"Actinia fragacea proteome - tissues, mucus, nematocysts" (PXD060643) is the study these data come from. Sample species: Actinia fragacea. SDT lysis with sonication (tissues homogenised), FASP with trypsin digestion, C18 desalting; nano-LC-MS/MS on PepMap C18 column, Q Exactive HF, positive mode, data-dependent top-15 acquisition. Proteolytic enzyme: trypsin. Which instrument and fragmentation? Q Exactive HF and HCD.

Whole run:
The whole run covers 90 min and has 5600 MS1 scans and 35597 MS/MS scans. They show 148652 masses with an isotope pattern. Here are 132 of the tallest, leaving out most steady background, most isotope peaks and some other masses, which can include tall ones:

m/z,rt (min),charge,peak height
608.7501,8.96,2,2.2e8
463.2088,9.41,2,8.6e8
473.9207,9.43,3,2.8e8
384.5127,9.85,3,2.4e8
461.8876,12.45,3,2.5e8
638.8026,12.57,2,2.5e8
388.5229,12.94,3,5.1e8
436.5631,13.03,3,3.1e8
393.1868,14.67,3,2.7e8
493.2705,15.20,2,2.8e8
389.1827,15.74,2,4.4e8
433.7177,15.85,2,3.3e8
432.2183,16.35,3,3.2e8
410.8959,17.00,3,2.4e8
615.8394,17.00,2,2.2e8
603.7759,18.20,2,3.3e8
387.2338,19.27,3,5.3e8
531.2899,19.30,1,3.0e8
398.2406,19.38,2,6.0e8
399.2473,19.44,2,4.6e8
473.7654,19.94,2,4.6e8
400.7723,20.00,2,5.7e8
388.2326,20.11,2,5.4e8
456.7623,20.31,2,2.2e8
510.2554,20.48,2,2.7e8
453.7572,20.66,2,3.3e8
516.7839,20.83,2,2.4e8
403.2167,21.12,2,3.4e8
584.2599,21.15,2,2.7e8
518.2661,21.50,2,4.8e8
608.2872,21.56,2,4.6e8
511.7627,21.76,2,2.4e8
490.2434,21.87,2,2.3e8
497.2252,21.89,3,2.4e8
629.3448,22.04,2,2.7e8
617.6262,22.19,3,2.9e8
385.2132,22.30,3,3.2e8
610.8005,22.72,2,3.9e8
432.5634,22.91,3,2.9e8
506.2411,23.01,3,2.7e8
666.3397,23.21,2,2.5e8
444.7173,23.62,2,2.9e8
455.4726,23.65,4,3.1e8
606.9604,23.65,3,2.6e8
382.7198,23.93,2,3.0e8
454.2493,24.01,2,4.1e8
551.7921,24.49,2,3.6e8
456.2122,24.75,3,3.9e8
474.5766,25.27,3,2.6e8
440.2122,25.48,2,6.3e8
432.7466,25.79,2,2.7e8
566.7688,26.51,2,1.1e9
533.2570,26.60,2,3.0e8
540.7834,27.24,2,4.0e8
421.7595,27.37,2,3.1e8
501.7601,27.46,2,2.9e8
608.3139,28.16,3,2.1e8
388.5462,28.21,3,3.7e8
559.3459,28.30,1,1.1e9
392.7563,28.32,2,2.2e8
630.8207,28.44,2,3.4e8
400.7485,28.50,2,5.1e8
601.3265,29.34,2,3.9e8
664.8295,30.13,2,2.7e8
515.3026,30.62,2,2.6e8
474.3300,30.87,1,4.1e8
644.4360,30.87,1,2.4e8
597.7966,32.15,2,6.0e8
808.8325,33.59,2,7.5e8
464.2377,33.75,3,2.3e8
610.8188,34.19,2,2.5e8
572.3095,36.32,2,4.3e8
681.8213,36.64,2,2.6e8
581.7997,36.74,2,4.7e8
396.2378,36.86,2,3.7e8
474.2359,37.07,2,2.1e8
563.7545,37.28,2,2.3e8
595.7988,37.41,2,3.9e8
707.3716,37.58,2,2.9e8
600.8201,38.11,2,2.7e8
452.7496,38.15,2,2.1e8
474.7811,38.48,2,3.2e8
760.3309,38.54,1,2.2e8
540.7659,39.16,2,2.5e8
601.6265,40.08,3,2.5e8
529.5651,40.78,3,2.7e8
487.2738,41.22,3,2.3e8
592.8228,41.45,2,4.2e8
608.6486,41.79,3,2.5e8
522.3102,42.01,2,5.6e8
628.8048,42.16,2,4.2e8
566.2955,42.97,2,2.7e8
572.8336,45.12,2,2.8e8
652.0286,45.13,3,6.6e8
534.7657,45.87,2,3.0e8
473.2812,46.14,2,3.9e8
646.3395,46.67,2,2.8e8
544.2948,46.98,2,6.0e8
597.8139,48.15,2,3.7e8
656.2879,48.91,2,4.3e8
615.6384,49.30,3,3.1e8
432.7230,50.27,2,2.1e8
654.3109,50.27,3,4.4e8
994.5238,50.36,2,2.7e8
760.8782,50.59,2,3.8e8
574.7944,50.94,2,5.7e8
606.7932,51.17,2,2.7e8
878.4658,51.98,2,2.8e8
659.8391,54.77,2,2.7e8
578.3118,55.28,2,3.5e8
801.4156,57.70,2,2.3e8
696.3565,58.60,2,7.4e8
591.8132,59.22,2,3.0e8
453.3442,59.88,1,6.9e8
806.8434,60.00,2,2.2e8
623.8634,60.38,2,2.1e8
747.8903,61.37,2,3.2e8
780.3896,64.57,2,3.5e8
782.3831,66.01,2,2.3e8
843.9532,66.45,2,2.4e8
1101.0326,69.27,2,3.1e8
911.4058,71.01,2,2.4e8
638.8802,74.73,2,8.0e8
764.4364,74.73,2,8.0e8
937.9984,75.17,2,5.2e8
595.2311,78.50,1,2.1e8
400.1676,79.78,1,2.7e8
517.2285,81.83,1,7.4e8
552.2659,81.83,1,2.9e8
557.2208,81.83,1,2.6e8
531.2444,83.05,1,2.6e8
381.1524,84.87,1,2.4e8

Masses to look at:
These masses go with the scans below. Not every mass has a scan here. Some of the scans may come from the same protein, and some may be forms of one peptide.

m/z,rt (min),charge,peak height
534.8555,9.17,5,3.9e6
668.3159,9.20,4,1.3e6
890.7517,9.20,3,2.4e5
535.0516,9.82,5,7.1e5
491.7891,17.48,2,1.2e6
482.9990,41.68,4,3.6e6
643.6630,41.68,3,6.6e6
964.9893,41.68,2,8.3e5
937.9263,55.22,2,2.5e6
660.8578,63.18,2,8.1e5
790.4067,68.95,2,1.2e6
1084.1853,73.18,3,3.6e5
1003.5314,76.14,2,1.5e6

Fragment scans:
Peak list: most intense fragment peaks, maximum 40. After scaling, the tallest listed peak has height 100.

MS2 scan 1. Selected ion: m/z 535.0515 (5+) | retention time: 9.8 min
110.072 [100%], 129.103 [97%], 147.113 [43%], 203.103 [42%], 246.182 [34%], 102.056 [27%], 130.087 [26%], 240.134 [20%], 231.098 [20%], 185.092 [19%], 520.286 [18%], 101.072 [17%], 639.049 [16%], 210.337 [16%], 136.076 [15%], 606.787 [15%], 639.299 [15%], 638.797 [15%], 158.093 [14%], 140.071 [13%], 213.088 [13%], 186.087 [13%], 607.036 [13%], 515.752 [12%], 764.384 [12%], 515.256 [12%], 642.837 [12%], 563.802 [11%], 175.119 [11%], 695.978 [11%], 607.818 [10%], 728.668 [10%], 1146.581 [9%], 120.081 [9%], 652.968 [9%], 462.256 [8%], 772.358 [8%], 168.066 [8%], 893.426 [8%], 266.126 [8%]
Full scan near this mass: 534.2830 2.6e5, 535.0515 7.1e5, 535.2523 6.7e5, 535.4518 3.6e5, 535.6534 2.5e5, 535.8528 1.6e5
Top hit: TEQKVESSTHETFHHQ[+0.9840]TSNSEVK
Reliability: 45%
Alternative assignments: TEQ[+0.9840]KVESSTHETFHHQTSNSEVK [25%]; TEQKVESSTHETFHHQTSN[+0.9840]SEVK [10%]; TEQKVESSTHETFHHQTSNSEVK with an M+1 precursor [5%]
The 1 Da shift has two readings: isotope or deamidation.
From: Lethal(2) giant larvae protein homolog 1-like isoform X1 (LOC116296285, A0A6P8I5D4, Actinia tenebrosa)
Identified fragments, taking the likeliest candidate:
110.072 [100%] = immonium H, 129.103 [97%] = y1-H2O, 147.113 [43%] = y1, 203.103 [42%] = a2, 246.182 [34%] = y2, 102.056 [27%] = immonium E, 130.087 [26%] = y1-NH3, 240.134 [20%] = ?, 231.098 [20%] = b2, 185.092 [19%] = ?, 520.286 [18%] = ?, 101.072 [17%] = immonium Q, 639.049 [16%] = ?, 210.337 [16%] = ?, 136.076 [15%] = ?, 606.787 [15%] = ?, 639.299 [15%] = ?, 638.797 [15%] = ?, 158.093 [14%] = ?, 140.071 [13%] = ?, 213.088 [13%] = b2-H2O, 186.087 [13%] = ?, 607.036 [13%] = ?, 515.752 [12%] = y9 2+, 764.384 [12%] = y7, 515.256 [12%] = ?, 642.837 [12%] = ?, 563.802 [11%] = ?, 175.119 [11%] = ?, 695.978 [11%] = y18 3+, 607.818 [10%] = ?, 728.668 [10%] = ?, 1146.581 [9%] = ?, 120.081 [9%] = immonium F, 652.968 [9%] = y17 3+, 462.256 [8%] = y4, 772.358 [8%] = ?, 168.066 [8%] = ?, 893.426 [8%] = y8, 266.126 [8%] = ?

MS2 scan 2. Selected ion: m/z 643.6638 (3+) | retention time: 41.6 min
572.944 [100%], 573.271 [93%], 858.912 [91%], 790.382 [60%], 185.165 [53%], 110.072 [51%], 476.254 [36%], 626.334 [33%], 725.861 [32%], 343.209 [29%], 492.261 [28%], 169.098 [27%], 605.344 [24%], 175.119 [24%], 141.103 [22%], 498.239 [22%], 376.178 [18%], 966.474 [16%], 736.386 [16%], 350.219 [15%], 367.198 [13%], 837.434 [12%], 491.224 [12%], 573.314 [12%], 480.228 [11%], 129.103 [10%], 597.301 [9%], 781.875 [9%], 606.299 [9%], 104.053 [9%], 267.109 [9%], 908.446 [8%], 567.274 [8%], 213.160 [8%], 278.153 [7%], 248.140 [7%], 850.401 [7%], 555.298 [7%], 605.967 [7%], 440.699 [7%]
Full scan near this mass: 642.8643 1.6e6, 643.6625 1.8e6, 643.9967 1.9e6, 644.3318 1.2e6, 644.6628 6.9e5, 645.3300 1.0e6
Top hit: LVHENRVDETMLSMVR
Reliability: 99%
Alternative assignments: none close
From: Lethal(2) giant larvae protein homolog 1-like isoform X1 (LOC116296285, A0A6P8I5D4, Actinia tenebrosa)
Identified fragments:
572.944 [100%] = y14 3+, 573.271 [93%] = ?, 858.912 [91%] = y14 2+, 790.382 [60%] = y13 2+, 185.165 [53%] = a2, 110.072 [51%] = immonium H, 476.254 [36%] = ?, 626.334 [33%] = ?, 725.861 [32%] = y12 2+, 343.209 [29%] = ?, 492.261 [28%] = y4, 169.098 [27%] = ?, 605.344 [24%] = y5, 175.119 [24%] = y1, 141.103 [22%] = ?, 498.239 [22%] = ?, 376.178 [18%] = ?, 966.474 [16%] = y8, 736.386 [16%] = y6, 350.219 [15%] = b3, 367.198 [13%] = ?, 837.434 [12%] = y7, 491.224 [12%] = ?, 573.314 [12%] = ?, 480.228 [11%] = ?, 129.103 [10%] = ?, 597.301 [9%] = b10 2+, 781.875 [9%] = y13-NH3 2+, 606.299 [9%] = y15 3+ M+1, 104.053 [9%] = immonium M, 267.109 [9%] = internal-HE, 908.446 [8%] = y15 2+, 567.274 [8%] = ?, 213.160 [8%] = b2, 278.153 [7%] = ?, 248.140 [7%] = ?, 850.401 [7%] = y14-NH3 2+, 555.298 [7%] = ?, 605.967 [7%] = y15 3+, 440.699 [7%] = ?

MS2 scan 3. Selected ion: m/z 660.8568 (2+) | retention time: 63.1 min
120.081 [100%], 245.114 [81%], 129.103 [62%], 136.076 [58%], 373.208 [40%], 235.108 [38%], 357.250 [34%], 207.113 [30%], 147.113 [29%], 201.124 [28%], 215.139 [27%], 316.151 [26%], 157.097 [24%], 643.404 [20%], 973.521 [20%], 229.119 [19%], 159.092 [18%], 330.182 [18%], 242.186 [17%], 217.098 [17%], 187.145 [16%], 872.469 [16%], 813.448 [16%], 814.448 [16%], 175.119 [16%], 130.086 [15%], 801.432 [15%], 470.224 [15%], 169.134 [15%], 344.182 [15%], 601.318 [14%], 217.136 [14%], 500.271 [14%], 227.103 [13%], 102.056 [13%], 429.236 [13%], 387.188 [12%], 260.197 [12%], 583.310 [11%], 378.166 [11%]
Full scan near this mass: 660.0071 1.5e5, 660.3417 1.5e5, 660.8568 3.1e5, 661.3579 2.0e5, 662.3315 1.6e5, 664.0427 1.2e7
Top hit: FSLTASDLLKPE
Reliability: 98%
Alternative assignments: none close
From: Lethal(2) giant larvae protein homolog 1-like isoform X1 (LOC116296285, A0A6P8I5D4, Actinia tenebrosa)
Identified fragments:
120.081 [100%] = immonium F, 245.114 [81%] = y2, 129.103 [62%] = ?, 136.076 [58%] = ?, 373.208 [40%] = y3, 235.108 [38%] = b2, 357.250 [34%] = ?, 207.113 [30%] = a2, 147.113 [29%] = ?, 201.124 [28%] = ?, 215.139 [27%] = ?, 316.151 [26%] = internal-SDL, 157.097 [24%] = ?, 643.404 [20%] = ?, 973.521 [20%] = y9, 229.119 [19%] = ?, 159.092 [18%] = ?, 330.182 [18%] = b3-H2O, 242.186 [17%] = ?, 217.098 [17%] = b2-H2O, 187.145 [16%] = ?, 872.469 [16%] = y8, 813.448 [16%] = ?, 814.448 [16%] = ?, 175.119 [16%] = ?, 130.086 [15%] = ?, 801.432 [15%] = y7, 470.224 [15%] = ?, 169.134 [15%] = ?, 344.182 [15%] = ?, 601.318 [14%] = ?, 217.136 [14%] = ?, 500.271 [14%] = ?, 227.103 [13%] = y2-H2O, 102.056 [13%] = immonium E, 429.236 [13%] = internal-SDLL, 387.188 [12%] = internal-ASDL, 260.197 [12%] = ?, 583.310 [11%] = ?, 378.166 [11%] = ?

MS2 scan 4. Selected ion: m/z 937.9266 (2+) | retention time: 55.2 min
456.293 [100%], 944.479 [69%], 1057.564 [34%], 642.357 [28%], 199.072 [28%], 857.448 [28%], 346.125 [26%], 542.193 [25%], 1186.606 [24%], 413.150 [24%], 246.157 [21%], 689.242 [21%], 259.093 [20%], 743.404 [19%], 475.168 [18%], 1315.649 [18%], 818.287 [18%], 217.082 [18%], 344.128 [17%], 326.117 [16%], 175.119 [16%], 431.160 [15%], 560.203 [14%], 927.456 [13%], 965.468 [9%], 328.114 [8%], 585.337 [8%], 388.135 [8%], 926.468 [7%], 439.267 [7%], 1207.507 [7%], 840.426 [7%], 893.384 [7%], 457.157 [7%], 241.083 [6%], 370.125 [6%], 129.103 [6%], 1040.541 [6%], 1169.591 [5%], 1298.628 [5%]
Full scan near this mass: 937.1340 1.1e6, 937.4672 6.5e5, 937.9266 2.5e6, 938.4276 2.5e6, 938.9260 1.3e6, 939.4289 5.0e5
Top hit: C[+39.9949]TVSEEELSNTGEPIAR
Reliability: 70%
Alternative assignments: none close
From: Lethal(2) giant larvae protein homolog 1-like isoform X1 (LOC116296285, A0A6P8I5D4, Actinia tenebrosa), if the peptide is right
Identified fragments:
456.293 [100%] = y4, 944.479 [69%] = y9, 1057.564 [34%] = y10, 642.357 [28%] = y6, 199.072 [28%] = internal-SE-H2O, 857.448 [28%] = y8, 346.125 [26%] = internal-SEE, 542.193 [25%] = b5-H2O, 1186.606 [24%] = y11, 413.150 [24%] = b4-H2O, 246.157 [21%] = y2, 689.242 [21%] = b6, 259.093 [20%] = internal-EE, 743.404 [19%] = y7, 475.168 [18%] = internal-SEEE, 1315.649 [18%] = y12, 818.287 [18%] = b7, 217.082 [18%] = internal-SE, 344.128 [17%] = b3, 326.117 [16%] = b3-H2O, 175.119 [16%] = y1, 431.160 [15%] = b4, 560.203 [14%] = b5, 927.456 [13%] = y9-NH3, 965.468 [9%] = ?, 328.114 [8%] = internal-SEE-H2O, 585.337 [8%] = y5, 388.135 [8%] = internal-EEE, 926.468 [7%] = y9-H2O, 439.267 [7%] = y4-NH3, 1207.507 [7%] = ?, 840.426 [7%] = y8-NH3, 893.384 [7%] = ?, 457.157 [7%] = ?, 241.083 [6%] = internal-EE-H2O, 370.125 [6%] = internal-EEE-H2O, 129.103 [6%] = ?, 1040.541 [6%] = y10-NH3, 1169.591 [5%] = y11-NH3, 1298.628 [5%] = y12-NH3

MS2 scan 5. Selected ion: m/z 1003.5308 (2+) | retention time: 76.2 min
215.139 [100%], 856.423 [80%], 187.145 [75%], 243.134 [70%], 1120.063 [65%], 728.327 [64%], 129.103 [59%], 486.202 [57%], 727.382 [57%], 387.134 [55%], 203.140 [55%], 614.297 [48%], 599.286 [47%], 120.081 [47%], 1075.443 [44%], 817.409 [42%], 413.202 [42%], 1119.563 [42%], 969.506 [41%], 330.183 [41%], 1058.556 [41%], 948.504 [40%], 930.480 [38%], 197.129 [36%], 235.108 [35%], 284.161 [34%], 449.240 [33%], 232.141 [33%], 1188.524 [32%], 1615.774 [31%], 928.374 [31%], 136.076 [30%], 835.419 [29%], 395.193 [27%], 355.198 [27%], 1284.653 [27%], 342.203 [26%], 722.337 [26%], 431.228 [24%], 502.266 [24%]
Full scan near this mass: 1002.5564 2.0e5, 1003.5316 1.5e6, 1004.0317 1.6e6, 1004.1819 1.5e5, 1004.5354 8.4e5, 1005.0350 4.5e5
Top hit: FSLTASDLLKPEC[+57.0215]VLELA
Reliability: 90%
Alternative assignments: none close
From: Lethal(2) giant larvae protein homolog 1-like isoform X1 (LOC116296285, A0A6P8I5D4, Actinia tenebrosa)
Identified fragments:
215.139 [100%] = ?, 856.423 [80%] = ?, 187.145 [75%] = ?, 243.134 [70%] = ?, 1120.063 [65%] = ?, 728.327 [64%] = internal-PEC[+57.0215]VLE, 129.103 [59%] = ?, 486.202 [57%] = internal-PEC[+57.0215]V, 727.382 [57%] = ?, 387.134 [55%] = internal-PEC[+57.0215], 203.140 [55%] = y2, 614.297 [48%] = ?, 599.286 [47%] = internal-PEC[+57.0215]VL, 120.081 [47%] = immonium F, 1075.443 [44%] = ?, 817.409 [42%] = b8-H2O, 413.202 [42%] = ?, 1119.563 [42%] = ?, 969.506 [41%] = ?, 330.183 [41%] = b3-H2O, 1058.556 [41%] = y9, 948.504 [40%] = b9, 930.480 [38%] = ?, 197.129 [36%] = ?, 235.108 [35%] = b2, 284.161 [34%] = ?, 449.240 [33%] = b4, 232.141 [33%] = ?, 1188.524 [32%] = ?, 1615.774 [31%] = ?, 928.374 [31%] = ?, 136.076 [30%] = ?, 835.419 [29%] = b8, 395.193 [27%] = ?, 355.198 [27%] = internal-KPE, 1284.653 [27%] = ?, 342.203 [26%] = internal-DLL, 722.337 [26%] = b7, 431.228 [24%] = b4-H2O, 502.266 [24%] = b5-H2O

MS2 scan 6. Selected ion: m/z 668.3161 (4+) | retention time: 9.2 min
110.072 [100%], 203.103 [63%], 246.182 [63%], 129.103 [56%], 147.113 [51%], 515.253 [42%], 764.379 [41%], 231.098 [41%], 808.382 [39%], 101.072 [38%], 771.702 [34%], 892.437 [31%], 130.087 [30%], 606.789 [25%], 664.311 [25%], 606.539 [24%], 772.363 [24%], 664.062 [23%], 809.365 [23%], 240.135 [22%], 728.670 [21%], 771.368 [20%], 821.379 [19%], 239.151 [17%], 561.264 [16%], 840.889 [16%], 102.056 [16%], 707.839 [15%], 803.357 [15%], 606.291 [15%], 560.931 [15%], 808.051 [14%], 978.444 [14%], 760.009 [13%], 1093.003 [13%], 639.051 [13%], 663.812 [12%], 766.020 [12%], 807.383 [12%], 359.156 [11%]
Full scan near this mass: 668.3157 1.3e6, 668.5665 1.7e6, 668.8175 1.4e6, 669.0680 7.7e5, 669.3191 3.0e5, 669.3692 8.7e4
Top hit: TEQKVESSTHETFHHQTSNSEVK
Reliability: 99%
Alternative assignments: none close
From: Lethal(2) giant larvae protein homolog 1-like isoform X1 (LOC116296285, A0A6P8I5D4, Actinia tenebrosa)
Identified fragments:
110.072 [100%] = immonium H, 203.103 [63%] = a2, 246.182 [63%] = y2, 129.103 [56%] = y1-H2O, 147.113 [51%] = y1, 515.253 [42%] = y9 2+, 764.379 [41%] = y7, 231.098 [41%] = b2, 808.382 [39%] = ?, 101.072 [38%] = immonium Q, 771.702 [34%] = y20 3+ M+1, 892.437 [31%] = y8, 130.087 [30%] = y1-NH3, 606.789 [25%] = ?, 664.311 [25%] = parent-NH3 4+ M+1, 606.539 [24%] = ?, 772.363 [24%] = y13 2+, 664.062 [23%] = parent-NH3 4+, 809.365 [23%] = ?, 240.135 [22%] = ?, 728.670 [21%] = y19 3+, 771.368 [20%] = y20 3+, 821.379 [19%] = b14 2+, 239.151 [17%] = ?, 561.264 [16%] = y14 3+ M+1, 840.889 [16%] = y14 2+, 102.056 [16%] = immonium E, 707.839 [15%] = y12 2+, 803.357 [15%] = ?, 606.291 [15%] = ?, 560.931 [15%] = y14 3+, 808.051 [14%] = ?, 978.444 [14%] = y17 2+, 760.009 [13%] = ?, 1093.003 [13%] = ?, 639.051 [13%] = ?, 663.812 [12%] = parent-H2O 4+, 766.020 [12%] = b20 3+, 807.383 [12%] = ?, 359.156 [11%] = b3

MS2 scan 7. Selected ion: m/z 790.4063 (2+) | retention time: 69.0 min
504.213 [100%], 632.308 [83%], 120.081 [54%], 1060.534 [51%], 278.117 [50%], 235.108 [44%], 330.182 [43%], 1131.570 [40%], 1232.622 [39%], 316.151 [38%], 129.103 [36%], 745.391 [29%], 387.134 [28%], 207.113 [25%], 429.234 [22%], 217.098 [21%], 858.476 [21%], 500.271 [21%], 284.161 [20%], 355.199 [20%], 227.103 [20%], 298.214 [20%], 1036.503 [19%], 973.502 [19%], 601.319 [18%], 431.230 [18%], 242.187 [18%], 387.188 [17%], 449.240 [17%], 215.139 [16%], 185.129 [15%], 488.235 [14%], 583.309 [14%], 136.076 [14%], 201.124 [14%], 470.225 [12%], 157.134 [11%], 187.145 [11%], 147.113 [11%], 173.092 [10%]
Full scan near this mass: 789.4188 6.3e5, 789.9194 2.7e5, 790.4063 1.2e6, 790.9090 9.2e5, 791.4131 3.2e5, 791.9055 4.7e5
Against scan 3, the neutral mass is about 259.10 Da heavier. The peaks in common include that scan's b2. Shifted by that mass: scan 3's y2 to 504.213 (y4 here), y3 to 632.308 (y5 here), y7 to 1060.534 (y9 here), y8 to 1131.570 (y10 here), y9 to 1232.622 (y11 here).
Top hit: FSLTASDLLKPEC[+57.0215]V
Reliability: 99%
Alternative assignments: none close
From: Lethal(2) giant larvae protein homolog 1-like isoform X1 (LOC116296285, A0A6P8I5D4, Actinia tenebrosa)
Identified fragments:
504.213 [100%] = y4, 632.308 [83%] = y5, 120.081 [54%] = immonium F, 1060.534 [51%] = y9, 278.117 [50%] = y2, 235.108 [44%] = b2, 330.182 [43%] = b3-H2O, 1131.570 [40%] = y10, 1232.622 [39%] = y11, 316.151 [38%] = internal-SDL, 129.103 [36%] = ?, 745.391 [29%] = y6, 387.134 [28%] = internal-PEC[+57.0215], 207.113 [25%] = a2, 429.234 [22%] = internal-SDLL, 217.098 [21%] = b2-H2O, 858.476 [21%] = y7, 500.271 [21%] = ?, 284.161 [20%] = ?, 355.199 [20%] = internal-KPE, 227.103 [20%] = internal-PE, 298.214 [20%] = ?, 1036.503 [19%] = ?, 973.502 [19%] = y8, 601.319 [18%] = ?, 431.230 [18%] = b4-H2O, 242.187 [18%] = internal-LK, 387.188 [17%] = internal-ASDL, 449.240 [17%] = b4, 215.139 [16%] = internal-LT, 185.129 [15%] = ?, 488.235 [14%] = ?, 583.309 [14%] = ?, 136.076 [14%] = ?, 201.124 [14%] = internal-SL, 470.225 [12%] = ?, 157.134 [11%] = ?, 187.145 [11%] = internal-LT-CO, 147.113 [11%] = ?, 173.092 [10%] = internal-TA

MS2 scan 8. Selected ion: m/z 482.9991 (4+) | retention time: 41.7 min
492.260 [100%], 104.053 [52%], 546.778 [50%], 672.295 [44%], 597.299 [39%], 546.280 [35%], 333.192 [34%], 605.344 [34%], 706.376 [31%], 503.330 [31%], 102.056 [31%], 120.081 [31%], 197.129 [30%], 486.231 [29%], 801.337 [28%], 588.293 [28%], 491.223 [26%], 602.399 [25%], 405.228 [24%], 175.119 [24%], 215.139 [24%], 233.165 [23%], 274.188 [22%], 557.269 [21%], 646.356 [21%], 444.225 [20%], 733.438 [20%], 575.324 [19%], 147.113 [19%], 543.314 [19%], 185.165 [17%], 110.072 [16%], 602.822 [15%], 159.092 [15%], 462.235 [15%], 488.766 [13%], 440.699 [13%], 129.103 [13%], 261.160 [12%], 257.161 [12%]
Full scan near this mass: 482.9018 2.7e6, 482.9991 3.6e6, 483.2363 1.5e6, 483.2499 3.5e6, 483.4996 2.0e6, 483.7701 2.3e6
Same neutral mass as scan 2, at another charge and at about the same time. Shared peaks include scan 2's b10 2+, y1, y4 and y5.
Top hit: LVHENRVDETMLSMVR
Reliability: 90%
Alternative assignments: none close
From: Lethal(2) giant larvae protein homolog 1-like isoform X1 (LOC116296285, A0A6P8I5D4, Actinia tenebrosa)
Identified fragments:
492.260 [100%] = y4, 104.053 [52%] = immonium M, 546.778 [50%] = b9 2+, 672.295 [44%] = ?, 597.299 [39%] = b10 2+, 546.280 [35%] = ?, 333.192 [34%] = ?, 605.344 [34%] = y5, 706.376 [31%] = ?, 503.330 [31%] = ?, 102.056 [31%] = immonium E, 120.081 [31%] = ?, 197.129 [30%] = ?, 486.231 [29%] = ?, 801.337 [28%] = ?, 588.293 [28%] = b10-H2O 2+, 491.223 [26%] = ?, 602.399 [25%] = ?, 405.228 [24%] = y3, 175.119 [24%] = y1, 215.139 [24%] = ?, 233.165 [23%] = ?, 274.188 [22%] = y2, 557.269 [21%] = ?, 646.356 [21%] = ?, 444.225 [20%] = ?, 733.438 [20%] = ?, 575.324 [19%] = ?, 147.113 [19%] = ?, 543.314 [19%] = ?, 185.165 [17%] = a2, 110.072 [16%] = immonium H, 602.822 [15%] = ?, 159.092 [15%] = ?, 462.235 [15%] = ?, 488.766 [13%] = ?, 440.699 [13%] = ?, 129.103 [13%] = ?, 261.160 [12%] = ?, 257.161 [12%] = y2-NH3
Probably co-isolated: DRVDADEALEWK, 3+, precursor 482.90. Ions: y1 147.113, y2 333.192, y3 462.235, b4 486.231, b5 557.269, y5 646.356, b6 672.295, b7 801.337

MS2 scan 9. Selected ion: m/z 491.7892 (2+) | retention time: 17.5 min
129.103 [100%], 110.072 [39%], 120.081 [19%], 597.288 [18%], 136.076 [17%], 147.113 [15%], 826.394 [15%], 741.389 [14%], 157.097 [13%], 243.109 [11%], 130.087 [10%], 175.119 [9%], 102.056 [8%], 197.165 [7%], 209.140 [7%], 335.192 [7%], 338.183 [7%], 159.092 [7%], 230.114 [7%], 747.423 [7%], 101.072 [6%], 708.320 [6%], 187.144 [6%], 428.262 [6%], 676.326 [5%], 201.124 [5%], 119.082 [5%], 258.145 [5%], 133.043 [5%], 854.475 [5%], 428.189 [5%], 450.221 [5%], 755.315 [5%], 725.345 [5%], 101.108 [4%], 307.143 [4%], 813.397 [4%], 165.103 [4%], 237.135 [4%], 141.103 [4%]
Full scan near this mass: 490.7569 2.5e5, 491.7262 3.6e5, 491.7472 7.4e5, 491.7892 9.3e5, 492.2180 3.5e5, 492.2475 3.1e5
Top hit: KISIINAHS
Reliability: 85%
Alternative assignments: none close
From: Lethal(2) giant larvae protein homolog 1-like isoform X1 (LOC116296285, A0A6P8I5D4, Actinia tenebrosa)
Identified fragments:
129.103 [100%] = ?, 110.072 [39%] = immonium H, 120.081 [19%] = ?, 597.288 [18%] = ?, 136.076 [17%] = ?, 147.113 [15%] = ?, 826.394 [15%] = ?, 741.389 [14%] = y7, 157.097 [13%] = ?, 243.109 [11%] = y2, 130.087 [10%] = ?, 175.119 [9%] = ?, 102.056 [8%] = ?, 197.165 [7%] = ?, 209.140 [7%] = ?, 335.192 [7%] = ?, 338.183 [7%] = ?, 159.092 [7%] = ?, 230.114 [7%] = ?, 747.423 [7%] = ?, 101.072 [6%] = ?, 708.320 [6%] = ?, 187.144 [6%] = ?, 428.262 [6%] = ?, 676.326 [5%] = ?, 201.124 [5%] = ?, 119.082 [5%] = ?, 258.145 [5%] = ?, 133.043 [5%] = ?, 854.475 [5%] = y8, 428.189 [5%] = y4, 450.221 [5%] = ?, 755.315 [5%] = ?, 725.345 [5%] = ?, 101.108 [4%] = a1, 307.143 [4%] = ?, 813.397 [4%] = ?, 165.103 [4%] = ?, 237.135 [4%] = ?, 141.103 [4%] = ?

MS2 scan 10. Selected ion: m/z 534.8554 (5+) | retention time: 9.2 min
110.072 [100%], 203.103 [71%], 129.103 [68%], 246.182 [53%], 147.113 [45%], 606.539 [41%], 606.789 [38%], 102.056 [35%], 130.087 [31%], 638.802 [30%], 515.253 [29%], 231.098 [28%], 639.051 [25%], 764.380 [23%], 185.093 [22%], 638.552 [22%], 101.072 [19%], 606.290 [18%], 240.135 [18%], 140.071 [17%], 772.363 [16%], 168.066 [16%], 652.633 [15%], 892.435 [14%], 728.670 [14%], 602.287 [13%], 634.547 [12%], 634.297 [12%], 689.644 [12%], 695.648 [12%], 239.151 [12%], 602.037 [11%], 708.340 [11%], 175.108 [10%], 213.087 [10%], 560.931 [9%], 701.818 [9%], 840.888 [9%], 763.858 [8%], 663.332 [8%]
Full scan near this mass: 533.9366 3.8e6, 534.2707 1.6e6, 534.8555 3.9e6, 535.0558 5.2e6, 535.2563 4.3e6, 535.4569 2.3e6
The same neutral mass as scan 6, in a different charge state and at about the same time. Shared peaks include scan 6's y2, y7, y8, y9 2+, y13 2+, y14 2+, y14 3+ and y19 3+.
Top hit: TEQKVESSTHETFHHQTSNSEVK
Reliability: 99%
Alternative assignments: none close
From: Lethal(2) giant larvae protein homolog 1-like isoform X1 (LOC116296285, A0A6P8I5D4, Actinia tenebrosa)
Identified fragments:
110.072 [100%] = immonium H, 203.103 [71%] = a2, 129.103 [68%] = y1-H2O, 246.182 [53%] = y2, 147.113 [45%] = y1, 606.539 [41%] = ?, 606.789 [38%] = ?, 102.056 [35%] = immonium E, 130.087 [31%] = y1-NH3, 638.802 [30%] = ?, 515.253 [29%] = y9 2+, 231.098 [28%] = b2, 639.051 [25%] = ?, 764.380 [23%] = y7, 185.093 [22%] = ?, 638.552 [22%] = ?, 101.072 [19%] = immonium Q, 606.290 [18%] = ?, 240.135 [18%] = ?, 140.071 [17%] = ?, 772.363 [16%] = y13 2+, 168.066 [16%] = ?, 652.633 [15%] = y17 3+, 892.435 [14%] = y8, 728.670 [14%] = y19 3+, 602.287 [13%] = ?, 634.547 [12%] = ?, 634.297 [12%] = ?, 689.644 [12%] = ?, 695.648 [12%] = y18 3+, 239.151 [12%] = ?, 602.037 [11%] = ?, 708.340 [11%] = ?, 175.108 [10%] = ?, 213.087 [10%] = b2-H2O, 560.931 [9%] = y14 3+, 701.818 [9%] = ?, 840.888 [9%] = y14 2+, 763.858 [8%] = ?, 663.332 [8%] = y6

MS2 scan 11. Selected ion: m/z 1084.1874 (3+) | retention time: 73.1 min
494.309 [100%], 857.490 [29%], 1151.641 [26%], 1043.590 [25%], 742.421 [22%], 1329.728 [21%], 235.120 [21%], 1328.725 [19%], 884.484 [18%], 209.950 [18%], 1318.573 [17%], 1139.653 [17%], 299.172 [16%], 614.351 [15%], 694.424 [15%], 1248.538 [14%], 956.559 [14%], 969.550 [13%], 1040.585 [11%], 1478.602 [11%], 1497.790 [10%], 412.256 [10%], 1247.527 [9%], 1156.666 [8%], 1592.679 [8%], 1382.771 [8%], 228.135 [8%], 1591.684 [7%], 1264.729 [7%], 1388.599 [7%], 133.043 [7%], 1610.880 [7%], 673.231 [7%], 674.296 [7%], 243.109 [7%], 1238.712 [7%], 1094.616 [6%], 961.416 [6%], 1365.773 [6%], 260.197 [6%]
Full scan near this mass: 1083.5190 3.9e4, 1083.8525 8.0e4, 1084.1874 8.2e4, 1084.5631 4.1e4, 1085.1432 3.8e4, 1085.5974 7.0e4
Top hit: SDDSGLVYHC[+57.0215]LAC[+57.0215]LSNQGDLSVYSIPHLK with an M+2 precursor
Reliability: 85%
Alternative assignments: none close
From: Lethal(2) giant larvae protein homolog 1-like isoform X1 (LOC116296285, A0A6P8I5D4, Actinia tenebrosa)
Identified fragments:
494.309 [100%] = y4, 857.490 [29%] = y7, 1151.641 [26%] = ?, 1043.590 [25%] = y9, 742.421 [22%] = ?, 1329.728 [21%] = y12 M+1, 235.120 [21%] = internal-PH, 1328.725 [19%] = y12, 884.484 [18%] = ?, 209.950 [18%] = ?, 1318.573 [17%] = b12, 1139.653 [17%] = y10-NH3, 299.172 [16%] = ?, 614.351 [15%] = ?, 694.424 [15%] = y6, 1248.538 [14%] = b11 M+1, 956.559 [14%] = y8, 969.550 [13%] = ?, 1040.585 [11%] = ?, 1478.602 [11%] = b13, 1497.790 [10%] = ?, 412.256 [10%] = ?, 1247.527 [9%] = b11, 1156.666 [8%] = y10, 1592.679 [8%] = b14 M+1, 1382.771 [8%] = ?, 228.135 [8%] = ?, 1591.684 [7%] = b14, 1264.729 [7%] = ?, 1388.599 [7%] = ?, 133.043 [7%] = immonium C(cam), 1610.880 [7%] = ?, 673.231 [7%] = ?, 674.296 [7%] = b7, 243.109 [7%] = internal-NQ, 1238.712 [7%] = ?, 1094.616 [6%] = ?, 961.416 [6%] = ?, 1365.773 [6%] = ?, 260.197 [6%] = y2

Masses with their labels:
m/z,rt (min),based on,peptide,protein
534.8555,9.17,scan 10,TEQKVESSTHETFHHQTSNSEVK,Lethal(2) giant larvae protein homolog 1-like isoform X1 (A0A6P8I5D4)
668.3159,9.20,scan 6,TEQKVESSTHETFHHQTSNSEVK,Lethal(2) giant larvae protein homolog 1-like isoform X1 (A0A6P8I5D4)
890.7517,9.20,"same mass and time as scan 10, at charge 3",TEQKVESSTHETFHHQTSNSEVK,Lethal(2) giant larvae protein homolog 1-like isoform X1 (A0A6P8I5D4)
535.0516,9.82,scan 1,TEQKVESSTHETFHHQ[+0.9840]TSNSEVK (uncertain),Lethal(2) giant larvae protein homolog 1-like isoform X1 (A0A6P8I5D4)
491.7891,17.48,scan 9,KISIINAHS,Lethal(2) giant larvae protein homolog 1-like isoform X1 (A0A6P8I5D4)
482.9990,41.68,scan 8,LVHENRVDETMLSMVR,Lethal(2) giant larvae protein homolog 1-like isoform X1 (A0A6P8I5D4)
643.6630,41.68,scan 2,LVHENRVDETMLSMVR,Lethal(2) giant larvae protein homolog 1-like isoform X1 (A0A6P8I5D4)
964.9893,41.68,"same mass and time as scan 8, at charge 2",LVHENRVDETMLSMVR,Lethal(2) giant larvae protein homolog 1-like isoform X1 (A0A6P8I5D4)
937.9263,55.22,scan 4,C[+39.9949]TVSEEELSNTGEPIAR (uncertain),"Lethal(2) giant larvae protein homolog 1-like isoform X1 (A0A6P8I5D4), if the peptide is right"
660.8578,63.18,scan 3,FSLTASDLLKPE,Lethal(2) giant larvae protein homolog 1-like isoform X1 (A0A6P8I5D4)
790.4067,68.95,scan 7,FSLTASDLLKPEC[+57.0215]V,Lethal(2) giant larvae protein homolog 1-like isoform X1 (A0A6P8I5D4)
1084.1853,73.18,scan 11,SDDSGLVYHC[+57.0215]LAC[+57.0215]LSNQGDLSVYSIPHLK with an M+2 precursor,Lethal(2) giant larvae protein homolog 1-like isoform X1 (A0A6P8I5D4)
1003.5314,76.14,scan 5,FSLTASDLLKPEC[+57.0215]VLELA,Lethal(2) giant larvae protein homolog 1-like isoform X1 (A0A6P8I5D4)

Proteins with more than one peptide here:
- Scans 1, 2, 3, 5, 6, 7, 8, 9, 10 and 11: 7 peptides of Lethal(2) giant larvae protein homolog 1-like isoform X1 (LOC116296285, A0A6P8I5D4, Actinia tenebrosa). These scans cover residues 687-702, 830-838, 840-868, 907-924 and 1051-1073 of its 1192 residues. Scan 4 may belong here too.